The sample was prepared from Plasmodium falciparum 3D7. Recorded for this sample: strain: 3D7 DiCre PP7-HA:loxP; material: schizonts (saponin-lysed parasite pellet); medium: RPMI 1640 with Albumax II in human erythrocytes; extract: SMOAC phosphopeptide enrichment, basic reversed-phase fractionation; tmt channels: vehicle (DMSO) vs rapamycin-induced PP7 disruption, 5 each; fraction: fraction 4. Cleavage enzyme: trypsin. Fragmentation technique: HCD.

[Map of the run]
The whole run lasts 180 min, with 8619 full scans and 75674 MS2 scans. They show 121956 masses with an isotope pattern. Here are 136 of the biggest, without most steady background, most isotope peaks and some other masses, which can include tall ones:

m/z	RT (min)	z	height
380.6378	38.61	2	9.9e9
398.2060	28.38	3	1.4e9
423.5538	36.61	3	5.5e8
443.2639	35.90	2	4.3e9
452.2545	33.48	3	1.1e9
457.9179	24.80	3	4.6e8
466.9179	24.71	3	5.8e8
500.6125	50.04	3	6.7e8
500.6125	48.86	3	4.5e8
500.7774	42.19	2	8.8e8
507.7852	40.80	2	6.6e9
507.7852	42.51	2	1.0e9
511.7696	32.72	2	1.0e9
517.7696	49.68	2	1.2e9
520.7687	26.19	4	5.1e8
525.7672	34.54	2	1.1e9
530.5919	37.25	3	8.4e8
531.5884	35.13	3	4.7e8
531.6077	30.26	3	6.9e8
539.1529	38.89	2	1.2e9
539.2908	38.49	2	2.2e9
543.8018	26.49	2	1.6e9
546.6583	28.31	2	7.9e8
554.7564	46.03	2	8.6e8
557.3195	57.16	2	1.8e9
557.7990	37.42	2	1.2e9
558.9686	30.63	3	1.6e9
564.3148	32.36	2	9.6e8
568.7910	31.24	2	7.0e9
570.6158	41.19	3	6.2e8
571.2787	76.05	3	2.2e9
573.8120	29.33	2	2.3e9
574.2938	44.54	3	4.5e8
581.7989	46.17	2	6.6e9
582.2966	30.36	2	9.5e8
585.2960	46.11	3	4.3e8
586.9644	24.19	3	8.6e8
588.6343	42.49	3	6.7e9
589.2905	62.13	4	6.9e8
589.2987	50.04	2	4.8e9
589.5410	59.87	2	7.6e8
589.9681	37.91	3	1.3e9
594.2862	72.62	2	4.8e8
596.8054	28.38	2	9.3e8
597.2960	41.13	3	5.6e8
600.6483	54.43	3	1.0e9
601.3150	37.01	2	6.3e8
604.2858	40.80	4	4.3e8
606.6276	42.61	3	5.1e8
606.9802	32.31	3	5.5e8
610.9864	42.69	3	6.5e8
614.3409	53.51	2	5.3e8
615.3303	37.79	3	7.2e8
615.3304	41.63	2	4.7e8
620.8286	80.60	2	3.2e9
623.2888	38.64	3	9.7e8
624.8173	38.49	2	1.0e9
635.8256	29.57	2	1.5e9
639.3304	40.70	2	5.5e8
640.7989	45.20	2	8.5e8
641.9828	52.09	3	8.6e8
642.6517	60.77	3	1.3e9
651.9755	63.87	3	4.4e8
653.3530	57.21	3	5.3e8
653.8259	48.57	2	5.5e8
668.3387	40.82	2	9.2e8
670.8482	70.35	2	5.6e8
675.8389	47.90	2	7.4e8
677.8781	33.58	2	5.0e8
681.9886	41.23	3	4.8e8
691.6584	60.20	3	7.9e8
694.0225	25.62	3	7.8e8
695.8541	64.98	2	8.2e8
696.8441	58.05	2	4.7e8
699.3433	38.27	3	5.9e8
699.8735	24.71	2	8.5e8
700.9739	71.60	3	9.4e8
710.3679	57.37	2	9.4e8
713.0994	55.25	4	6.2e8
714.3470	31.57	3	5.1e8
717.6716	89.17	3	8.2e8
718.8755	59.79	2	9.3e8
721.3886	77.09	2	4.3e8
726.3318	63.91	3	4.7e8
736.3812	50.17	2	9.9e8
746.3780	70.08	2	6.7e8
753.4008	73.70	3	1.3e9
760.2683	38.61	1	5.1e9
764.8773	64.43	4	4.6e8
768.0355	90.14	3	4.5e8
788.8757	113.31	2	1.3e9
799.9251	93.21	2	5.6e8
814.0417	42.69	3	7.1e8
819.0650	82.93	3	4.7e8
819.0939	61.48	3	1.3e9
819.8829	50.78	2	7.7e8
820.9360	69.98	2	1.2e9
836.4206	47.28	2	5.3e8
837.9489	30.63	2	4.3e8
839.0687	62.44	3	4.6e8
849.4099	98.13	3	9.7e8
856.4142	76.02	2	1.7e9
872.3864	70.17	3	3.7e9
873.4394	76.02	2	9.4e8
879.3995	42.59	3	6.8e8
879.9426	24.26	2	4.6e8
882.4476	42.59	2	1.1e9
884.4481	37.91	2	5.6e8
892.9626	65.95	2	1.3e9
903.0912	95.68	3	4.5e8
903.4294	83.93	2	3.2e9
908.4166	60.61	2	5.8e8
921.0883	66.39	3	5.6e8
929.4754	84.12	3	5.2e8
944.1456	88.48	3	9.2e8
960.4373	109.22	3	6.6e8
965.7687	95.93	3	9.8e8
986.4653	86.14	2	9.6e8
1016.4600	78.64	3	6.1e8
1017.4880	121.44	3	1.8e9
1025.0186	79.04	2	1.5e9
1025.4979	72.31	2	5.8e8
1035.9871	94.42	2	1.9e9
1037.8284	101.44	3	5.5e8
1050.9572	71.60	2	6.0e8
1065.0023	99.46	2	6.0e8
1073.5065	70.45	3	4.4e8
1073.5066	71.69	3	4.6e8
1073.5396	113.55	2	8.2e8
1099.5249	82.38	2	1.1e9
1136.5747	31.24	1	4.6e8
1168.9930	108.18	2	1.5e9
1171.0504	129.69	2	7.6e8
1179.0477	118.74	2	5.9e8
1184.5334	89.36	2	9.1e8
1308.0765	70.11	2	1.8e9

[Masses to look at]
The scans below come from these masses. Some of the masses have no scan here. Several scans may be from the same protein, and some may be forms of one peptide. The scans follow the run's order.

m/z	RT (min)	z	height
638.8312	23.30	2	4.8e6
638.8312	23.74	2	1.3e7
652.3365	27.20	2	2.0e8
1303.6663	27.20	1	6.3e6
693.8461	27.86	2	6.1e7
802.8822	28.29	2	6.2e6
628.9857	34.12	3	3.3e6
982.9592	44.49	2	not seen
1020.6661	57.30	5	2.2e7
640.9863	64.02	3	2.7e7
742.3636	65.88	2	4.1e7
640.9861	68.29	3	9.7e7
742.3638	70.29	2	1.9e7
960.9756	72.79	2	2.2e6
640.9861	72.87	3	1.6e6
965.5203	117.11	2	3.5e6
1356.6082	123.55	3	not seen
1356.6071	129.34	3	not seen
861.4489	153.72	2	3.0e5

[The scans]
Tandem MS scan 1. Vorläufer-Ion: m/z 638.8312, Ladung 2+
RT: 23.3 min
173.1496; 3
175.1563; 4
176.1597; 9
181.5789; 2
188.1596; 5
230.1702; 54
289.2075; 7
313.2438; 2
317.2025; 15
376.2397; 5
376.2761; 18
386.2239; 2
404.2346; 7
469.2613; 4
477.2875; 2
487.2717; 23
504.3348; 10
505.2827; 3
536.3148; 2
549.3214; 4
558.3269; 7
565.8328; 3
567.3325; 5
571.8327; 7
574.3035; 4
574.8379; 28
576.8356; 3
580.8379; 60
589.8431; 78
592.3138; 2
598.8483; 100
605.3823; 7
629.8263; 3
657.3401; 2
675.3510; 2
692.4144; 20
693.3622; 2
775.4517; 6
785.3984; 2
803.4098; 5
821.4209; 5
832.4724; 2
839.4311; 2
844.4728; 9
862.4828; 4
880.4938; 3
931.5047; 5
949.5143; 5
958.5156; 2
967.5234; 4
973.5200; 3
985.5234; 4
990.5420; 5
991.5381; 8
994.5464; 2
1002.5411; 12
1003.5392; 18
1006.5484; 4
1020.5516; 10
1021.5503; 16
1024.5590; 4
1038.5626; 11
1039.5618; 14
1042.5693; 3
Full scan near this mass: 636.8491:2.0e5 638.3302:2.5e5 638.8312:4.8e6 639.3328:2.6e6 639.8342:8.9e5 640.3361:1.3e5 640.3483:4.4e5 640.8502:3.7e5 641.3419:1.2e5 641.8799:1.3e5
Putative peptide: [TMT6plex]-SST[Phospho]STQK[TMT6plex]
Match confidence: leaning
Competing matches: [TMT6plex]-SSTS[Phospho]TQK[TMT6plex] (doubtful); [TMT6plex]-SSTST[Phospho]QK[TMT6plex] (doubtful)
Same sequence; the site is what is uncertain.
Source protein: Peroxiredoxin (PF3D7_1027300, Q8IJD0)
Peak labels for the first candidate: y(1) = 376.28; y(2) = 504.33; y(3) = 605.38; y(4) = 692.41; b(1) = 317.20; b(2) = 404.23; y(5)-H3PO4 = 775.45; y(6)-H3PO4 = 862.48; b(2)-H2O = 386.22; b(3)-H3PO4 = 487.27; b(4)-H3PO4 = 574.30; b(5)-H3PO4 = 675.35; b(6)-H3PO4 = 803.41; a(1) = 289.21; a(2) = 376.24; precursor-H3PO4²⁺ = 589.84; precursor-H2O²⁺ = 629.83; intact tag = 230.17

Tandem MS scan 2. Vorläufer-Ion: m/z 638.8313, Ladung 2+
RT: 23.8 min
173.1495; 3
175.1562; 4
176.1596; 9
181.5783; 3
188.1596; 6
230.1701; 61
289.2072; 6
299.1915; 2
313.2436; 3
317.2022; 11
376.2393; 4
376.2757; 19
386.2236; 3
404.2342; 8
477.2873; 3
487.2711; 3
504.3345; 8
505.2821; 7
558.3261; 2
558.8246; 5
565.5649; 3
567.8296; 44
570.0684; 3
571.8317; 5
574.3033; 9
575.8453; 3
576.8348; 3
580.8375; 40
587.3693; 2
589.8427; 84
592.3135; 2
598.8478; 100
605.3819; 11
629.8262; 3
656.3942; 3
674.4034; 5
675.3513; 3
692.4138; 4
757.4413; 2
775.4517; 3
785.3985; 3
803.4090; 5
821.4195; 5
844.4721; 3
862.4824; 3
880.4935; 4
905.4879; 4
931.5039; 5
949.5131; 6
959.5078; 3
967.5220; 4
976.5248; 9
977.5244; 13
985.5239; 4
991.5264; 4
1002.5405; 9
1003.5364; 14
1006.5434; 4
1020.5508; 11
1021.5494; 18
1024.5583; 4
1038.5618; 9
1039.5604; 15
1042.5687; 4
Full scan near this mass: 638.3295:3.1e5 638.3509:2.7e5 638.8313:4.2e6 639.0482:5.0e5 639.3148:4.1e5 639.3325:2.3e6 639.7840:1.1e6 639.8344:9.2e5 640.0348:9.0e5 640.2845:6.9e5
Putative peptide: [TMT6plex]-SSTS[Phospho]TQK[TMT6plex]
Match confidence: tentative
Competing matches: [TMT6plex]-SSTST[Phospho]QK[TMT6plex] (doubtful); [TMT6plex]-SST[Phospho]STQK[TMT6plex] (doubtful)
Same sequence; the site is what is uncertain.
Source protein: Peroxiredoxin (PF3D7_1027300, Q8IJD0)
Peak labels for the first candidate: y(1) = 376.28; y(2) = 504.33; y(3) = 605.38; b(1) = 317.20; b(2) = 404.23; b(3) = 505.28; y(3)-H2O = 587.37; y(4)-H3PO4 = 674.40; y(5)-H3PO4 = 775.45; y(6)-H3PO4 = 862.48; b(2)-H2O = 386.22; b(3)-H2O = 487.27; b(4)-H3PO4 = 574.30; b(5)-H3PO4 = 675.35; b(6)-H3PO4 = 803.41; a(1) = 289.21; a(2) = 376.24; a(3) = 477.29; precursor-H3PO4²⁺ = 589.84; precursor-H2O²⁺ = 629.83; intact tag = 230.17

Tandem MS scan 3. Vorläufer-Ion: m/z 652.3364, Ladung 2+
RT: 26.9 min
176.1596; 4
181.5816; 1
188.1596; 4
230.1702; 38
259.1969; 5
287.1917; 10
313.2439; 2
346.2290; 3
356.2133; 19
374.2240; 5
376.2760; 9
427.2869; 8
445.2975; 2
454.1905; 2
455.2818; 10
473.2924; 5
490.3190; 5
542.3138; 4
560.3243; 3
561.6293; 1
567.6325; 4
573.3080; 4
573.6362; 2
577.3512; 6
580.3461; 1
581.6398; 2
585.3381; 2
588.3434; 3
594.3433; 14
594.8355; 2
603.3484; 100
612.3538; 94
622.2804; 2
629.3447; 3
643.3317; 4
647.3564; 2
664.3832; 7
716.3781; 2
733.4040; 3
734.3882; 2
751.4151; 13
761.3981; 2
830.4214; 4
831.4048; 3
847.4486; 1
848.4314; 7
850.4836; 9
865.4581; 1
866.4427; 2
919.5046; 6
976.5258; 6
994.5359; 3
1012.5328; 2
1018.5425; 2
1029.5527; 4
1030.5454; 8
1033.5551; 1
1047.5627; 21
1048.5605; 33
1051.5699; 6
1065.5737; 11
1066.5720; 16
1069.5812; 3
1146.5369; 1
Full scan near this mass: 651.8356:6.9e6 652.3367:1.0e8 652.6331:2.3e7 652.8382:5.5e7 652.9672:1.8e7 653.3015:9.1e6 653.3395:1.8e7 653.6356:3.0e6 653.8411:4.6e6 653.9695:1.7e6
Putative peptide: [TMT6plex]-GS[Phospho]VSSSNK[TMT6plex]
Match confidence: confident
Competing matches: none
Source protein: Peroxiredoxin (PF3D7_1027300, Q8IJD0)
Peak labels: y(1) = 376.28; y(2) = 490.32; y(3) = 577.35; y(4) = 664.38; y(5) = 751.42; y(6) = 850.48; b(1) = 287.19; b(2) = 454.19; y(2)-NH3 = 473.29; y(3)-NH3 = 560.32; y(4)-NH3 = 647.36; y(5)-H2O = 733.40; y(5)-NH3 = 734.39; y(7)-H3PO4 = 919.50; b(2)-H3PO4 = 356.21; b(3)-H3PO4 = 455.28; b(4)-H3PO4 = 542.31; b(4)-H2O = 622.28; b(5)-H3PO4 = 629.34; b(6)-H3PO4 = 716.38; b(7)-H3PO4 = 830.42; a(1) = 259.20; precursor-H3PO4²⁺ = 603.35; precursor-H2O²⁺ = 643.33; intact tag = 230.17

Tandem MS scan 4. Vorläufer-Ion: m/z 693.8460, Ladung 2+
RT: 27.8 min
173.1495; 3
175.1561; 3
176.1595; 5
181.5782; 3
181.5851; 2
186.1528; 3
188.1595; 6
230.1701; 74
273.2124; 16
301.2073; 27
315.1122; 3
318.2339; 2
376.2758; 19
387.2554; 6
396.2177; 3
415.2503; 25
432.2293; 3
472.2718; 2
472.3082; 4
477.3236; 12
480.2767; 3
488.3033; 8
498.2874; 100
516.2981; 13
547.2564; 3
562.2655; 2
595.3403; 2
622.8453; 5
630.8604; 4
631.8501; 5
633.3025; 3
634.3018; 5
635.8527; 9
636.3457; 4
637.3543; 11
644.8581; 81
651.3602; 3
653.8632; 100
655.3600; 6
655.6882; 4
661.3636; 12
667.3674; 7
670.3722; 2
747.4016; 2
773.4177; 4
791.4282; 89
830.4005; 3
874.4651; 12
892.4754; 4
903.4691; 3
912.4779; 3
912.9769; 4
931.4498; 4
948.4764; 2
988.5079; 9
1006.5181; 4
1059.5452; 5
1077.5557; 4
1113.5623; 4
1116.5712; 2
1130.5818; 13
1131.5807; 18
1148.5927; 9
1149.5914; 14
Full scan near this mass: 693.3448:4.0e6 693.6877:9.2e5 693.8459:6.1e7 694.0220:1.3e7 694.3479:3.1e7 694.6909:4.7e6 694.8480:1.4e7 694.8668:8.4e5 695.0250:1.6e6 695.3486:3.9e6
Putative peptide: [TMT6plex]-ANT[Phospho]PGC[Carbamidomethyl]TK[TMT6plex]
Match confidence: confident
Competing matches: none
Source protein: Peroxiredoxin (PF3D7_1027300, Q8IJD0)
Peak labels: y(1) = 376.28; y(2) = 477.32; y(3) = 637.35; y(5) = 791.43; y(5)²⁺ = 396.22; b(1) = 301.21; b(2) = 415.25; y(5)-H2O = 773.42; y(6)-H3PO4 = 874.47; y(7)-H3PO4 = 988.51; b(3)-H3PO4 = 498.29; b(4)-H3PO4 = 595.34; a(1) = 273.21; a(2) = 387.26; precursor-H3PO4²⁺ = 644.86; int. PGC[Carbamidomethyl] = 315.11; intact tag = 230.17

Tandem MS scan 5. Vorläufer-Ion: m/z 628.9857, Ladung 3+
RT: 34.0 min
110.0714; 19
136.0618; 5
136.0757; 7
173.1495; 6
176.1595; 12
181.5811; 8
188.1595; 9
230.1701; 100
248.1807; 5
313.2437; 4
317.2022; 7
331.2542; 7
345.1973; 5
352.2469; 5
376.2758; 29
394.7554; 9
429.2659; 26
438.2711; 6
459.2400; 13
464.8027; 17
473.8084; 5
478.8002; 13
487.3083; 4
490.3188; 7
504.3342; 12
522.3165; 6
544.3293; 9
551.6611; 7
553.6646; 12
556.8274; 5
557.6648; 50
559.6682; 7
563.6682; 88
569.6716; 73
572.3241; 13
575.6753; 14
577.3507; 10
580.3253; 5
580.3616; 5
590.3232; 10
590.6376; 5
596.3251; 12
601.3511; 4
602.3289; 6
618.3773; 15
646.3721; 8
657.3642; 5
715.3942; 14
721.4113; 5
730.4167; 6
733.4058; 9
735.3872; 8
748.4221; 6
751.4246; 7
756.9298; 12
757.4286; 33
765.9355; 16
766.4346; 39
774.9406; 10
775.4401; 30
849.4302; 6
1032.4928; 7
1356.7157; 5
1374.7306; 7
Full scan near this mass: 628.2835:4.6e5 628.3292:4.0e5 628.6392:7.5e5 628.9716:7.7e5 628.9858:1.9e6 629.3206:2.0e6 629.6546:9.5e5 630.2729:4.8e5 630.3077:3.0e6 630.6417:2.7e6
Against scan 3, the neutral mass is about 581.28 Da heavier. Shared peaks include scan 3's y(1), y(2) and y(3).
Putative peptide: [TMT6plex]-SGK[TMT6plex]GS[Phospho]VSS[Phospho]SNK[TMT6plex]
Match confidence: tentative
Competing matches: none
Source protein: Peroxiredoxin (PF3D7_1027300, Q8IJD0), if the peptide is right
Peak labels: y(1) = 376.28; y(2) = 490.32; y(3) = 577.35; b(1) = 317.20; b(4)²⁺ = 394.76; y(4)-H3PO4 = 646.37; y(5)-H3PO4 = 733.41; b(5)-H3PO4²⁺ = 429.27; b(6)-H3PO4²⁺ = 478.80; b(7)-H3PO4²⁺ = 522.32; precursor-H3PO4³⁺ = 596.33; intact tag = 230.17

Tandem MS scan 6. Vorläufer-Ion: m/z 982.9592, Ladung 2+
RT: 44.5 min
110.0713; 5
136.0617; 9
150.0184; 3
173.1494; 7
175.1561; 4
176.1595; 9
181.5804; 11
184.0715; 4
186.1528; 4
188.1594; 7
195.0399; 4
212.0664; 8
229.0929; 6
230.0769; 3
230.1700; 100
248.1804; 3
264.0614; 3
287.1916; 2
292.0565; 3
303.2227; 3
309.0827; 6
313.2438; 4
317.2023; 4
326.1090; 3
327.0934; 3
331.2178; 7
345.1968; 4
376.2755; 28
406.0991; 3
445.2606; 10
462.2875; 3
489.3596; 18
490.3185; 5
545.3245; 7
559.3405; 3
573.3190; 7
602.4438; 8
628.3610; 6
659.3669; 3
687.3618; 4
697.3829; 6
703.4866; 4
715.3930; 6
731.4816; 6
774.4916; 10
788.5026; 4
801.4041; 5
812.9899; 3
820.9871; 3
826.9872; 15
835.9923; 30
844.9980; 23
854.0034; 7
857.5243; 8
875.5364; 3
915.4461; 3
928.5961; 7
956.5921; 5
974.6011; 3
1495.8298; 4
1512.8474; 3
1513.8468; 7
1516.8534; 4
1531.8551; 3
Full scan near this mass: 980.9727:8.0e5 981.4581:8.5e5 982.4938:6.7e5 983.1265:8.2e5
Putative peptide: [TMT6plex]-SGK[TMT6plex]GSVS[Phospho]S[Phospho]S[Phospho]NK[TMT6plex]
Match confidence: fairly confident
Competing matches: none
Source protein: Peroxiredoxin (PF3D7_1027300, Q8IJD0)
Peak labels: y(1) = 376.28; y(2) = 490.32; b(1) = 317.20; b(3) = 731.48; b(4) = 788.50; b(5) = 875.54; b(6) = 974.60; y(3)-H3PO4 = 559.34; b(5)-H2O = 857.52; b(6)-H2O = 956.59; a(3) = 703.49; intact tag = 230.17

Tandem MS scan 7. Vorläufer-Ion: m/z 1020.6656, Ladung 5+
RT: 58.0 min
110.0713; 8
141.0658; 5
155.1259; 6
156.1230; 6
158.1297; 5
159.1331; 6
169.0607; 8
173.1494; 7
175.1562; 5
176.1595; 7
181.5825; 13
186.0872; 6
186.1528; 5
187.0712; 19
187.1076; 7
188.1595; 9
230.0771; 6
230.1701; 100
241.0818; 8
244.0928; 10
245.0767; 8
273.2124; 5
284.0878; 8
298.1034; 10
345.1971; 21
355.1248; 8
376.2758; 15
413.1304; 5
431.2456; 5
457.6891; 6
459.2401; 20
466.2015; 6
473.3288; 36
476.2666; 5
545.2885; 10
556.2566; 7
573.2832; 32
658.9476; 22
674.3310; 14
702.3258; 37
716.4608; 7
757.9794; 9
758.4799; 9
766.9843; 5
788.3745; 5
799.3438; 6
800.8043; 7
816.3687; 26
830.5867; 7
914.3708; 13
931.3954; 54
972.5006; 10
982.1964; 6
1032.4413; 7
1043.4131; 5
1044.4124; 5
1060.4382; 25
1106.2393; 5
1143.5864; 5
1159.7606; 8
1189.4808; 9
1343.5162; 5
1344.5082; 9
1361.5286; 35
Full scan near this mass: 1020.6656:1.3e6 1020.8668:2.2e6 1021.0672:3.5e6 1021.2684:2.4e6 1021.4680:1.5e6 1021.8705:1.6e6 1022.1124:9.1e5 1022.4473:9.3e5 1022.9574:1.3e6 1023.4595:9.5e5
Putative peptide: [TMT6plex]-DNNENDEEGDVQGEGEGEGEGDEEK[TMT6plex]T[Phospho]ADT[Phospho]DK[TMT6plex]EK[TMT6plex]PK[TMT6plex]
Match confidence: fairly confident
Competing matches: none
Source protein: Peroxiredoxin (PF3D7_1027300, Q8IJD0)
Peak labels: y(1) = 376.28; y(2) = 473.33; y(3) = 830.59; y(5)²⁺ = 658.95; y(6)²⁺ = 716.46; b(1) = 345.20; b(2) = 459.24; b(3) = 573.28; b(4) = 702.33; b(5) = 816.37; b(6) = 931.40; b(7) = 1060.44; b(8) = 1189.48; b(10) = 1361.53; y(7)-H3PO4²⁺ = 757.98; b(3)-NH3 = 556.26; b(5)-NH3 = 799.34; b(6)-NH3 = 914.37; b(7)-NH3 = 1043.41; b(10)-H2O = 1343.52; b(10)-NH3 = 1344.51; a(2) = 431.25; a(3) = 545.29; a(4) = 674.33; a(5) = 788.37; a(7) = 1032.44; int. EG-H2O = 169.06; int. QG = 186.09; int. EG = 187.07; int. ND = 230.08; int. NE = 244.09; int. DE = 245.08; intact tag = 230.17; y(7)-H3PO4²⁺ M+1 = 758.48; b(7)-NH3 M+1 = 1044.41

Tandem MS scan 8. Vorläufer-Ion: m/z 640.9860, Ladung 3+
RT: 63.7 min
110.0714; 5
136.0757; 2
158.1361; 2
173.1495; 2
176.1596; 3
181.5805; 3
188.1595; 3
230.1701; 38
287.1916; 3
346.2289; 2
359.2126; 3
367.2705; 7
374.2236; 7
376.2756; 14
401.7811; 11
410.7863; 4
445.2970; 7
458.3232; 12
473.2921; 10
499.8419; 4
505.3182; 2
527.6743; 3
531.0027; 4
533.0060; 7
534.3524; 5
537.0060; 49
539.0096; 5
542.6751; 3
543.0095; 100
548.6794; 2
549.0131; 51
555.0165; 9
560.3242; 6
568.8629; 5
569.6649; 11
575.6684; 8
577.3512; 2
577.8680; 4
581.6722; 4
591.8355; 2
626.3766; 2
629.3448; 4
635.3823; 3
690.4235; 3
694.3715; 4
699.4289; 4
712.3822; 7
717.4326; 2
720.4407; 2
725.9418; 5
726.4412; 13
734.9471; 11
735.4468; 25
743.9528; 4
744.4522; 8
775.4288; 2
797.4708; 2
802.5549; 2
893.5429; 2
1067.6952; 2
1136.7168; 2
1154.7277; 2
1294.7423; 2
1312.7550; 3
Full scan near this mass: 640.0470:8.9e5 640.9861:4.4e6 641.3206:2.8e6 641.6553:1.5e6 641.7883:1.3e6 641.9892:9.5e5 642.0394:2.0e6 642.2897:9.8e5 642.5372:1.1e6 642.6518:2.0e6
Putative peptide: [TMT6plex]-GSVSS[Phospho]T[Phospho]IS[Phospho]K[TMT6plex]K[TMT6plex]
Match confidence: fairly confident
Competing matches: none
Source protein: Peroxiredoxin (PF3D7_1027300, Q8IJD0)
Peak labels: y(1) = 376.28; y(2)²⁺ = 367.27; b(1) = 287.19; b(2) = 374.22; b(3) = 473.29; b(4) = 560.32; y(3)-H3PO4 = 802.55; y(3)-H3PO4²⁺ = 401.78; y(4)-H3PO4²⁺ = 458.32; b(5)-H3PO4 = 629.34; a(2) = 346.23; a(3) = 445.30; intact tag = 230.17

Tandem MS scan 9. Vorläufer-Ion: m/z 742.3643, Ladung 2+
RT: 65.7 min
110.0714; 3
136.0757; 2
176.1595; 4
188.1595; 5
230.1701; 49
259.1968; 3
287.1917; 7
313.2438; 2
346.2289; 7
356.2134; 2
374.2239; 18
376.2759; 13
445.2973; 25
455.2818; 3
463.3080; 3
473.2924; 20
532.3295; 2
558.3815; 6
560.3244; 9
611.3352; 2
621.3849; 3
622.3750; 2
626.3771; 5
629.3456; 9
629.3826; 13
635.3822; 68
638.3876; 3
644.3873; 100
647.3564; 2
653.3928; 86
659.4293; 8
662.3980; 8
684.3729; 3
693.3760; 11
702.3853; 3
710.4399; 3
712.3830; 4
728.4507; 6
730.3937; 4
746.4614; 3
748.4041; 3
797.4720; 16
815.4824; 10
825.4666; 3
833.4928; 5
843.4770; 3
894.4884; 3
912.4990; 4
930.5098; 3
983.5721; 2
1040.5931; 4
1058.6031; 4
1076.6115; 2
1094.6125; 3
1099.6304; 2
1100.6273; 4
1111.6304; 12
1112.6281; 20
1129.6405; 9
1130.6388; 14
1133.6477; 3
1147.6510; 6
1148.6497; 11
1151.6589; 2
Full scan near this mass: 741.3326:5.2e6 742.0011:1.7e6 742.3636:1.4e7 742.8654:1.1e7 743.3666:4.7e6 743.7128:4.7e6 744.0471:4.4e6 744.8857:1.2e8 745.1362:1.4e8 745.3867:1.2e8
Compared with scan 8, this peptide measures about 437.22 Da lighter. Recurring here: that scan's b(1), b(2), b(3), b(4) and y(1).
Putative peptide: [TMT6plex]-GSVSS[Phospho]TIS[Phospho]K[TMT6plex]
Match confidence: leaning
Competing matches: [TMT6plex]-GSVS[Phospho]STIS[Phospho]K[TMT6plex] (doubtful); [TMT6plex]-GSVSST[Phospho]IS[Phospho]K[TMT6plex] (doubtful)
Same sequence; the site is what is uncertain.
Source protein: Peroxiredoxin (PF3D7_1027300, Q8IJD0)
Peak labels for the first candidate: y(1) = 376.28; b(1) = 287.19; b(2) = 374.22; b(3) = 473.29; b(4) = 560.32; y(3)-H3PO4 = 558.38; y(4)-H3PO4 = 659.43; b(2)-H2O = 356.21; b(3)-H2O = 455.28; b(5)-H3PO4 = 629.35; b(6)-H3PO4 = 730.39; b(7)-H3PO4 = 843.48; a(1) = 259.20; a(2) = 346.23; a(3) = 445.30; a(4) = 532.33; precursor-H3PO4²⁺ = 693.38; intact tag = 230.17

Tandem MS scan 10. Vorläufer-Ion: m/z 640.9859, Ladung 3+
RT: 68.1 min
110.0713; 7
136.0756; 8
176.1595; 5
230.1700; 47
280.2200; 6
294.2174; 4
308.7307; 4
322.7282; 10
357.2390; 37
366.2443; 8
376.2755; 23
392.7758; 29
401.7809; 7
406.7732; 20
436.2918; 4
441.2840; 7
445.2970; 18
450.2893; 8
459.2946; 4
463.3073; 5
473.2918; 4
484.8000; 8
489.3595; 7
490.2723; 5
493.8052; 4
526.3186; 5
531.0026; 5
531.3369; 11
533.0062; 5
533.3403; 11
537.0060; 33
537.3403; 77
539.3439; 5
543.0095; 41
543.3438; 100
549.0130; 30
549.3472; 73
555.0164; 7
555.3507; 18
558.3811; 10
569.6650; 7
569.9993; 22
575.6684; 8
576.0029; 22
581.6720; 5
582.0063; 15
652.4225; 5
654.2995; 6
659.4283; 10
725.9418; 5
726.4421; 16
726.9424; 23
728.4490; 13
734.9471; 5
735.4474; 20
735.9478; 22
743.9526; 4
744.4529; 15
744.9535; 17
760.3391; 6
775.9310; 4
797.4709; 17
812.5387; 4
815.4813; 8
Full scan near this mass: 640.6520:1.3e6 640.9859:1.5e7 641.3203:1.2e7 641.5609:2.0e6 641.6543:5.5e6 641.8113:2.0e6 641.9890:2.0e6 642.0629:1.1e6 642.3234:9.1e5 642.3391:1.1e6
Putative peptide: [TMT6plex]-K[TMT6plex]GS[Phospho]VSS[Phospho]TIS[Phospho]K[TMT6plex]
Match confidence: doubtful
Competing matches: [TMT6plex]-K[TMT6plex]GS[Phospho]VS[Phospho]STIS[Phospho]K[TMT6plex] (doubtful); [TMT6plex]-K[TMT6plex]GS[Phospho]VSS[Phospho]T[Phospho]ISK[TMT6plex] (doubtful); [TMT6plex]-K[TMT6plex]GS[Phospho]VS[Phospho]ST[Phospho]ISK[TMT6plex] (doubtful)
Same sequence; the site is what is uncertain.
Source protein: Peroxiredoxin (PF3D7_1027300, Q8IJD0)
Peak labels for the first candidate: y(1) = 376.28; b(1)²⁺ = 294.22; b(2)²⁺ = 322.73; y(2)-H3PO4 = 445.30; y(3)-H3PO4 = 558.38; y(4)-H3PO4 = 659.43; b(3)-H3PO4²⁺ = 357.24; b(4)-H3PO4 = 812.54; b(4)-H3PO4²⁺ = 406.77; b(5)-H3PO4²⁺ = 450.29; b(5)-H2O²⁺ = 490.27; intact tag = 230.17

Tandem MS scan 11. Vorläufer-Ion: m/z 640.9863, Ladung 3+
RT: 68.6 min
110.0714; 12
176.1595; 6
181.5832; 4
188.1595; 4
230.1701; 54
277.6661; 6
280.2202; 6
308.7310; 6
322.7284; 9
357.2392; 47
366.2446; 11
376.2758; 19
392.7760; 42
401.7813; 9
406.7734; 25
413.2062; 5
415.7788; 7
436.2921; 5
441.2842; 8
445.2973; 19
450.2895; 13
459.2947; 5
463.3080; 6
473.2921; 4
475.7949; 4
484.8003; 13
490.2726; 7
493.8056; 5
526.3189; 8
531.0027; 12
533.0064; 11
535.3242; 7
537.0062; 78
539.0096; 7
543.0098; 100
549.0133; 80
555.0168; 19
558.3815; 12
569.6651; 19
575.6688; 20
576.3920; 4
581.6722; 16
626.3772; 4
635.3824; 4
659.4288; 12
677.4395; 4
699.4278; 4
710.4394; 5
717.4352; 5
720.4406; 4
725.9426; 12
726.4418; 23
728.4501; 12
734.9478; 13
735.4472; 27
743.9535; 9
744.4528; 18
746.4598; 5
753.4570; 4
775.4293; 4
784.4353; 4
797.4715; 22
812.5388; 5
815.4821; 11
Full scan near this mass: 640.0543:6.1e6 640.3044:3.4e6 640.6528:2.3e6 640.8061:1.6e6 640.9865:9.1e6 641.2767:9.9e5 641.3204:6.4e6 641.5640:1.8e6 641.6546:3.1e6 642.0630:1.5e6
Putative peptide: [TMT6plex]-K[TMT6plex]GS[Phospho]VS[Phospho]S[Phospho]TISK[TMT6plex]
Match confidence: leaning
Competing matches: [TMT6plex]-K[TMT6plex]GS[Phospho]VS[Phospho]ST[Phospho]ISK[TMT6plex] (doubtful)
Same sequence; the site is what is uncertain.
Source protein: Peroxiredoxin (PF3D7_1027300, Q8IJD0)
Peak labels for the first candidate: y(1) = 376.28; y(2) = 463.31; y(3) = 576.39; y(4) = 677.44; b(2)²⁺ = 322.73; y(2)-H2O = 445.30; y(3)-H2O = 558.38; y(4)-H2O = 659.43; y(5)-H3PO4 = 746.46; b(3)-H3PO4²⁺ = 357.24; b(4)-H3PO4 = 812.54; b(4)-H3PO4²⁺ = 406.77; b(5)-H3PO4²⁺ = 490.27; intact tag = 230.17

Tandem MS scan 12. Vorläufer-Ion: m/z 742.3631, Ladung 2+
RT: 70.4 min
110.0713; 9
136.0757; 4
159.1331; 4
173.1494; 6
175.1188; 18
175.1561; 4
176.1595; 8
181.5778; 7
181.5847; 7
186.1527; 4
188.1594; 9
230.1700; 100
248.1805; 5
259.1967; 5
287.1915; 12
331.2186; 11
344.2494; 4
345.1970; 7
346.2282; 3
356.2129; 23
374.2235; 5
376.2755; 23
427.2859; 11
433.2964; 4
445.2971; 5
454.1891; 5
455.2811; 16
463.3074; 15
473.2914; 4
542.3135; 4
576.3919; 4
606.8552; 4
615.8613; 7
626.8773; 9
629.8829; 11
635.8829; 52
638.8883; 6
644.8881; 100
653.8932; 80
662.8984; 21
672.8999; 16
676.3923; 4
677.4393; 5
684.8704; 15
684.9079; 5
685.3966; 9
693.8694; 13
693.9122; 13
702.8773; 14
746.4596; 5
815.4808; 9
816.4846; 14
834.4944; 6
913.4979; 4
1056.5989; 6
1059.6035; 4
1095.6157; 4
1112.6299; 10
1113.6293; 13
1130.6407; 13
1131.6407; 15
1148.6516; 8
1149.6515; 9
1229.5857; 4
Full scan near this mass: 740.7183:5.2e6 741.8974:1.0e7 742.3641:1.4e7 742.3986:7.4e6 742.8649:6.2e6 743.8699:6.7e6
Compared with scan 8, this peptide measures about 437.22 Da lighter. The peaks in common include scan 8's b(1), b(2), b(3) and y(1).
Putative peptide: [TMT6plex]-GSVS[Phospho]S[Phospho]TISK[TMT6plex]
Match confidence: leaning
Competing matches: [TMT6plex]-GS[Phospho]VSS[Phospho]TISK[TMT6plex] (doubtful)
Same sequence; the site is what is uncertain.
Source protein: Peroxiredoxin (PF3D7_1027300, Q8IJD0)
Peak labels for the first candidate: y(1) = 376.28; y(2) = 463.31; y(3) = 576.39; y(4) = 677.44; b(1) = 287.19; b(2) = 374.22; b(3) = 473.29; y(5)-H3PO4 = 746.46; b(2)-H2O = 356.21; b(3)-H2O = 455.28; b(4)-H3PO4 = 542.31; a(1) = 259.20; a(2) = 346.23; a(3) = 445.30; intact tag = 230.17

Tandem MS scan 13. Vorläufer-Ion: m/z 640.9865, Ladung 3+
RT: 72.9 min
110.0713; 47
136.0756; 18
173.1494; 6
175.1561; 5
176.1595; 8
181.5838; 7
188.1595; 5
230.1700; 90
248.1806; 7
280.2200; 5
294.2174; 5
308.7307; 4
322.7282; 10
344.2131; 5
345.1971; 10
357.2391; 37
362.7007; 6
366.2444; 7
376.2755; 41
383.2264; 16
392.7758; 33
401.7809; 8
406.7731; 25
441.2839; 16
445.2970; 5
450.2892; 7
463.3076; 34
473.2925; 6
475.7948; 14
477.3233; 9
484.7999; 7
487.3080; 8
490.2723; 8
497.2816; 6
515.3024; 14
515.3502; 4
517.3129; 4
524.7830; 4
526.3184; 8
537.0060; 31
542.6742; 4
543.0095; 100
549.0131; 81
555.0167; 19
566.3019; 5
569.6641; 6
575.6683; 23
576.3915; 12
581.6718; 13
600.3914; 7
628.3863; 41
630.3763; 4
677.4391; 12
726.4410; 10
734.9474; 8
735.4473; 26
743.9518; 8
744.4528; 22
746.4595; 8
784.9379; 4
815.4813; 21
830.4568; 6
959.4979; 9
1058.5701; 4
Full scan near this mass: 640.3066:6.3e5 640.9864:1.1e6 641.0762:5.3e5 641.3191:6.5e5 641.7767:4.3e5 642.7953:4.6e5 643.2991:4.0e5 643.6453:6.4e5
Putative peptide: [TMT6plex]-K[TMT6plex]GS[Phospho]VS[Phospho]S[Phospho]TISK[TMT6plex]
Match confidence: fairly confident
Competing matches: none
Source protein: Peroxiredoxin (PF3D7_1027300, Q8IJD0)
Peak labels: y(1) = 376.28; y(2) = 463.31; y(3) = 576.39; y(4) = 677.44; b(1)²⁺ = 294.22; b(2)²⁺ = 322.73; y(2)-H2O = 445.30; y(5)-H3PO4 = 746.46; b(3)-H3PO4²⁺ = 357.24; b(4)-H3PO4²⁺ = 406.77; b(5)-H3PO4²⁺ = 490.27; intact tag = 230.17

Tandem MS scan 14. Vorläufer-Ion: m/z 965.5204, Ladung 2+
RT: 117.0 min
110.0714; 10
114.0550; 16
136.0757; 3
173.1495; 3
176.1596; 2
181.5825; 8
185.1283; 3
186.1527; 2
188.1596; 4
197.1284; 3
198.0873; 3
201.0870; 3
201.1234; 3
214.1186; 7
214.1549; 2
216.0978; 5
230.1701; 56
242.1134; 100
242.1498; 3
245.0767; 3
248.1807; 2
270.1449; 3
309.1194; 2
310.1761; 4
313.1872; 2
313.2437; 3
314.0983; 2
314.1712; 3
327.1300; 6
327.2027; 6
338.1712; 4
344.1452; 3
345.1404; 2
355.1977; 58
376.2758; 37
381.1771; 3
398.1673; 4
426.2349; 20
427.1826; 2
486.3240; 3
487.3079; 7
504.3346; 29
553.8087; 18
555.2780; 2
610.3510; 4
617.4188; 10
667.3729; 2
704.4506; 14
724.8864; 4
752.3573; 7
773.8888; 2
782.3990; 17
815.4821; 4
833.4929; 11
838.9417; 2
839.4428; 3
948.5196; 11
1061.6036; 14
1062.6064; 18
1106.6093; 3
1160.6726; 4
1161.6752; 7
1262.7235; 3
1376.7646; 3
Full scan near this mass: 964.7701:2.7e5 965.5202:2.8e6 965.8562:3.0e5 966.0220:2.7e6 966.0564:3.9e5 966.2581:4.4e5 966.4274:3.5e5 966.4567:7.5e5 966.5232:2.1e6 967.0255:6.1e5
Putative peptide: [Acetyl]-AQLAENTVLDESIQK[TMT6plex]
Match confidence: confident
Competing matches: none
Source protein: Peroxiredoxin (PF3D7_1027300, Q8IJD0)
Peak labels: y(1) = 376.28; y(2) = 504.33; y(3) = 617.42; y(4) = 704.45; y(5) = 833.49; y(6) = 948.52; y(7) = 1061.60; y(8) = 1160.67; b(1) = 114.06; b(2) = 242.11; b(3) = 355.20; b(4) = 426.23; b(5) = 555.28; y(2)-H2O = 486.32; y(2)-NH3 = 487.31; y(5)-H2O = 815.48; b(3)-NH3 = 338.17; b(7)-H2O = 752.36; a(2) = 214.12; a(3) = 327.20; int. LA = 185.13; int. NT-H2O = 198.09; int. AE = 201.09; int. TV = 201.12; int. QL-CO = 214.15; int. NT = 216.10; int. QL = 242.15; int. DE = 245.08; int. QLA = 313.19; int. LAE = 314.17; int. ENT-H2O = 327.13; int. ENT = 345.14; intact tag = 230.17; y(7) M+1 = 1062.61

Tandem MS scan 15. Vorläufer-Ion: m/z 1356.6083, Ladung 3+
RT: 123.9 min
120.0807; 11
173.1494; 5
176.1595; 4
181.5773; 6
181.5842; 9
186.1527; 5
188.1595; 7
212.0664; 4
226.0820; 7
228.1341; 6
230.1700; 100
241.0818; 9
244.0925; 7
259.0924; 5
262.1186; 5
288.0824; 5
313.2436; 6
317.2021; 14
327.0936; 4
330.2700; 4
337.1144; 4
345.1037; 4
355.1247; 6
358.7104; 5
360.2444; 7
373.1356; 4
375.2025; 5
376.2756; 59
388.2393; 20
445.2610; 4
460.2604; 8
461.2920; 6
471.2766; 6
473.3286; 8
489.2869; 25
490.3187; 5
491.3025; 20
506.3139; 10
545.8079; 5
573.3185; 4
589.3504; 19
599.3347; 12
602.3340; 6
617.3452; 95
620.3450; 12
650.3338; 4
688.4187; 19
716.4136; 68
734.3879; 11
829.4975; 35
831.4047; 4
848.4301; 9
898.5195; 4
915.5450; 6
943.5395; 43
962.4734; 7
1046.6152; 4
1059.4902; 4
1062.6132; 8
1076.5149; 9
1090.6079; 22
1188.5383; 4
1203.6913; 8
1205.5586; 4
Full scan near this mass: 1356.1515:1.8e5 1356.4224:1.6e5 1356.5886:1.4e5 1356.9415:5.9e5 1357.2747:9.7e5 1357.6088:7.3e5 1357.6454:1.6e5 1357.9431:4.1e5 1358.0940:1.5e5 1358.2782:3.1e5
Putative peptide: [TMT6plex]-SATQVLNFLVNGDDGGDGNEEEENEENNNNEDK[TMT6plex]
Match confidence: confident
Competing matches: none
Source protein: Peroxiredoxin (PF3D7_1027300, Q8IJD0)
Peak labels: y(1) = 376.28; y(2) = 491.30; y(3) = 620.35; y(4) = 734.39; y(5) = 848.43; y(6) = 962.47; y(7) = 1076.51; y(8) = 1205.56; b(1) = 317.20; b(2) = 388.24; b(3) = 489.29; b(4) = 617.35; b(5) = 716.41; b(6) = 829.50; b(7) = 943.54; b(8) = 1090.61; b(9) = 1203.69; y(3)-H2O = 602.33; y(5)-NH3 = 831.40; y(7)-NH3 = 1059.49; y(8)-NH3 = 1188.54; b(3)-H2O = 471.28; b(4)-H2O = 599.33; a(2) = 360.24; a(3) = 461.29; a(4) = 589.35; a(5) = 688.42; a(7) = 915.55; a(8) = 1062.61; int. NE-H2O = 226.08; int. QV = 228.13; int. EE-H2O = 241.08; int. NE = 244.09; int. EE = 259.09; int. NF = 262.12; int. GDD = 288.08; int. GDDG = 345.10; int. NEE-H2O = 355.12; int. NEE = 373.14; int. LNF = 375.20; F immonium = 120.08; intact tag = 230.17

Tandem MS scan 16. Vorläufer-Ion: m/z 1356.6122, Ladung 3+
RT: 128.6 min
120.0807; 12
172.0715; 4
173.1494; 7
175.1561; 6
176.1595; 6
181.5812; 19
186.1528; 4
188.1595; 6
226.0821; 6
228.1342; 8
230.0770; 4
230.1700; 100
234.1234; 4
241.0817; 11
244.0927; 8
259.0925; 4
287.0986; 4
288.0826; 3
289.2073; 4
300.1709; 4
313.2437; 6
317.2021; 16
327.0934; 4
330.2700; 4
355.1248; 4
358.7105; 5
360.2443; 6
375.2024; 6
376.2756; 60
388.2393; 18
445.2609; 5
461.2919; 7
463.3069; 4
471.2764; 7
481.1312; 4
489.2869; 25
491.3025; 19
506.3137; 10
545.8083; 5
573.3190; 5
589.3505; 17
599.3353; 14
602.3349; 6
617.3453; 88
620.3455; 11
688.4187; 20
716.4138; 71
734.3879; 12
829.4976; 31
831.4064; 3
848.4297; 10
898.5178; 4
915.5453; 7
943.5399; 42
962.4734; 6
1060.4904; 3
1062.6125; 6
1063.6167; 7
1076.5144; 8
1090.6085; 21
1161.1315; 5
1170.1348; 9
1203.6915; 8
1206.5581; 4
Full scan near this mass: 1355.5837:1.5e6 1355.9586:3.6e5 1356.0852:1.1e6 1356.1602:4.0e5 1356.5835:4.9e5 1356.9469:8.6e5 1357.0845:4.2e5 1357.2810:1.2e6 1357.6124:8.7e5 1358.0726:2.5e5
Same precursor as scan 15, but 5 min later. Shared peaks include scan 15's b(9), y(1), y(2), y(3), y(4), y(5), y(6) and y(7).
Putative peptide: [TMT6plex]-SATQVLNFLVNGDDGGDGNEEEENEENNNNEDK[TMT6plex]
Match confidence: confident
Competing matches: none
Source protein: Peroxiredoxin (PF3D7_1027300, Q8IJD0)
Peak labels: y(1) = 376.28; y(2) = 491.30; y(3) = 620.35; y(4) = 734.39; y(5) = 848.43; y(6) = 962.47; y(7) = 1076.51; b(1) = 317.20; b(2) = 388.24; b(3) = 489.29; b(4) = 617.35; b(5) = 716.41; b(6) = 829.50; b(7) = 943.54; b(8) = 1090.61; b(9) = 1203.69; y(3)-H2O = 602.33; y(5)-NH3 = 831.41; b(3)-H2O = 471.28; b(4)-H2O = 599.34; a(1) = 289.21; a(2) = 360.24; a(3) = 461.29; a(4) = 589.35; a(5) = 688.42; a(7) = 915.55; a(8) = 1062.61; int. NG = 172.07; int. NE-H2O = 226.08; int. QV = 228.13; int. DGG = 230.08; int. EE-H2O = 241.08; int. NE = 244.09; int. EE = 259.09; int. NGD = 287.10; int. GDD = 288.08; int. LNF = 375.20; F immonium = 120.08; intact tag = 230.17; a(8) M+1 = 1063.62

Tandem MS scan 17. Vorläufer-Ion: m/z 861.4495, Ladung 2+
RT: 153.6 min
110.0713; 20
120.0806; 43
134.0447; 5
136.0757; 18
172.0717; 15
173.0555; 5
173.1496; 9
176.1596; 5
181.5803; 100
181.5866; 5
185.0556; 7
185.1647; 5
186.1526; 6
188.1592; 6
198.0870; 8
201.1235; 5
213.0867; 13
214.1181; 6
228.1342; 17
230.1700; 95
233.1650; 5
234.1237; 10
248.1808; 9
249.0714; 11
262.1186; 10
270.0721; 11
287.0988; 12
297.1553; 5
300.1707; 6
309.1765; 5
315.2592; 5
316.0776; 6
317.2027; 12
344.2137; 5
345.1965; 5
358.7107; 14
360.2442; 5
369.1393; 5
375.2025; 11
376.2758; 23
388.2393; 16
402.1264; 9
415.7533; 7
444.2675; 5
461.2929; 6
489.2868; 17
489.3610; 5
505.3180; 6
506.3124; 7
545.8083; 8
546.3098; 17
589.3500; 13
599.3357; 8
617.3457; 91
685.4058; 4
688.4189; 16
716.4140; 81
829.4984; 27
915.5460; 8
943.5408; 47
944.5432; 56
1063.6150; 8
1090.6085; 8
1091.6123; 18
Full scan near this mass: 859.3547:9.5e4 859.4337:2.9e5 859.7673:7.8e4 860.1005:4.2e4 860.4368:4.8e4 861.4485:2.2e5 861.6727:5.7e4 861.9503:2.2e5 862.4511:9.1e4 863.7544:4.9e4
Against scan 15, this peptide measures about 2345.92 Da lighter. Recurring here: that scan's b(1), b(2), b(3), b(4), b(5), b(6), b(7) and b(8).
Putative peptide: [TMT6plex]-SATQVLNFLVNGDD
Match confidence: confident
Competing matches: none
Source protein: Peroxiredoxin (PF3D7_1027300, Q8IJD0)
Peak labels: y(1) = 134.04; y(2) = 249.07; b(1) = 317.20; b(2) = 388.24; b(3) = 489.29; b(4) = 617.35; b(5) = 716.41; b(6) = 829.50; b(7) = 943.54; b(8) = 1090.61; y(4)-H2O = 402.13; b(4)-H2O = 599.34; a(2) = 360.24; a(3) = 461.29; a(4) = 589.35; a(5) = 688.42; a(7) = 915.55; int. NGD = 287.10; int. LNF = 375.20; F immonium = 120.08; intact tag = 230.17; b(7) M+1 = 944.54

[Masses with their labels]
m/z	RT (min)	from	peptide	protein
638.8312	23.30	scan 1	[TMT6plex]-SST[Phospho]STQK[TMT6plex] (site uncertain)	Peroxiredoxin (Q8IJD0)
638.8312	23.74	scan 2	[TMT6plex]-SSTS[Phospho]TQK[TMT6plex] (site uncertain)	Peroxiredoxin (Q8IJD0)
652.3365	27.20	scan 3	[TMT6plex]-GS[Phospho]VSSSNK[TMT6plex]	Peroxiredoxin (Q8IJD0)
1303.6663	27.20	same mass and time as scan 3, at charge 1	[TMT6plex]-GS[Phospho]VSSSNK[TMT6plex]	Peroxiredoxin (Q8IJD0)
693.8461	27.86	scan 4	[TMT6plex]-ANT[Phospho]PGC[Carbamidomethyl]TK[TMT6plex]	Peroxiredoxin (Q8IJD0)
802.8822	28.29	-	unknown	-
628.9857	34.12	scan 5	[TMT6plex]-SGK[TMT6plex]GS[Phospho]VSS[Phospho]SNK[TMT6plex] (uncertain)	Peroxiredoxin (Q8IJD0), if the peptide is right
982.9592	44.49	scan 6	[TMT6plex]-SGK[TMT6plex]GSVS[Phospho]S[Phospho]S[Phospho]NK[TMT6plex]	Peroxiredoxin (Q8IJD0)
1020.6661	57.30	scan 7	[TMT6plex]-DNNENDEEGDVQGEGEGEGEGDEEK[TMT6plex]T[Phospho]ADT[Phospho]DK[TMT6plex]EK[TMT6plex]PK[TMT6plex]	Peroxiredoxin (Q8IJD0)
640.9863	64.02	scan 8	[TMT6plex]-GSVSS[Phospho]T[Phospho]IS[Phospho]K[TMT6plex]K[TMT6plex]	Peroxiredoxin (Q8IJD0)
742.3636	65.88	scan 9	[TMT6plex]-GSVSS[Phospho]TIS[Phospho]K[TMT6plex] (site uncertain)	Peroxiredoxin (Q8IJD0)
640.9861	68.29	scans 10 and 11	[TMT6plex]-K[TMT6plex]GS[Phospho]VS[Phospho]S[Phospho]TISK[TMT6plex] (site uncertain)	Peroxiredoxin (Q8IJD0)
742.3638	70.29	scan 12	[TMT6plex]-GSVS[Phospho]S[Phospho]TISK[TMT6plex] (site uncertain)	Peroxiredoxin (Q8IJD0)
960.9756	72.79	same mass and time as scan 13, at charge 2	[TMT6plex]-K[TMT6plex]GS[Phospho]VS[Phospho]S[Phospho]TISK[TMT6plex]	Peroxiredoxin (Q8IJD0)
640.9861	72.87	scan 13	[TMT6plex]-K[TMT6plex]GS[Phospho]VS[Phospho]S[Phospho]TISK[TMT6plex]	Peroxiredoxin (Q8IJD0)
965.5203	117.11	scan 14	[Acetyl]-AQLAENTVLDESIQK[TMT6plex]	Peroxiredoxin (Q8IJD0)
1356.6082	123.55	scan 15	[TMT6plex]-SATQVLNFLVNGDDGGDGNEEEENEENNNNEDK[TMT6plex]	Peroxiredoxin (Q8IJD0)
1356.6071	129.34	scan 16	[TMT6plex]-SATQVLNFLVNGDDGGDGNEEEENEENNNNEDK[TMT6plex]	Peroxiredoxin (Q8IJD0)
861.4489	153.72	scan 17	[TMT6plex]-SATQVLNFLVNGDD	Peroxiredoxin (Q8IJD0)

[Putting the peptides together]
- Scans 1, 2, 3, 4, 6, 7, 8, 9, 10, 11, 12, 13, 14, 15, 16 and 17: 11 peptides of Peroxiredoxin (PF3D7_1027300, Q8IJD0). These scans cover residues 2-16, 51-58, 147-214, 216-222, 224-234 and 323-333 of its 393 residues. Scan 5 may belong here too.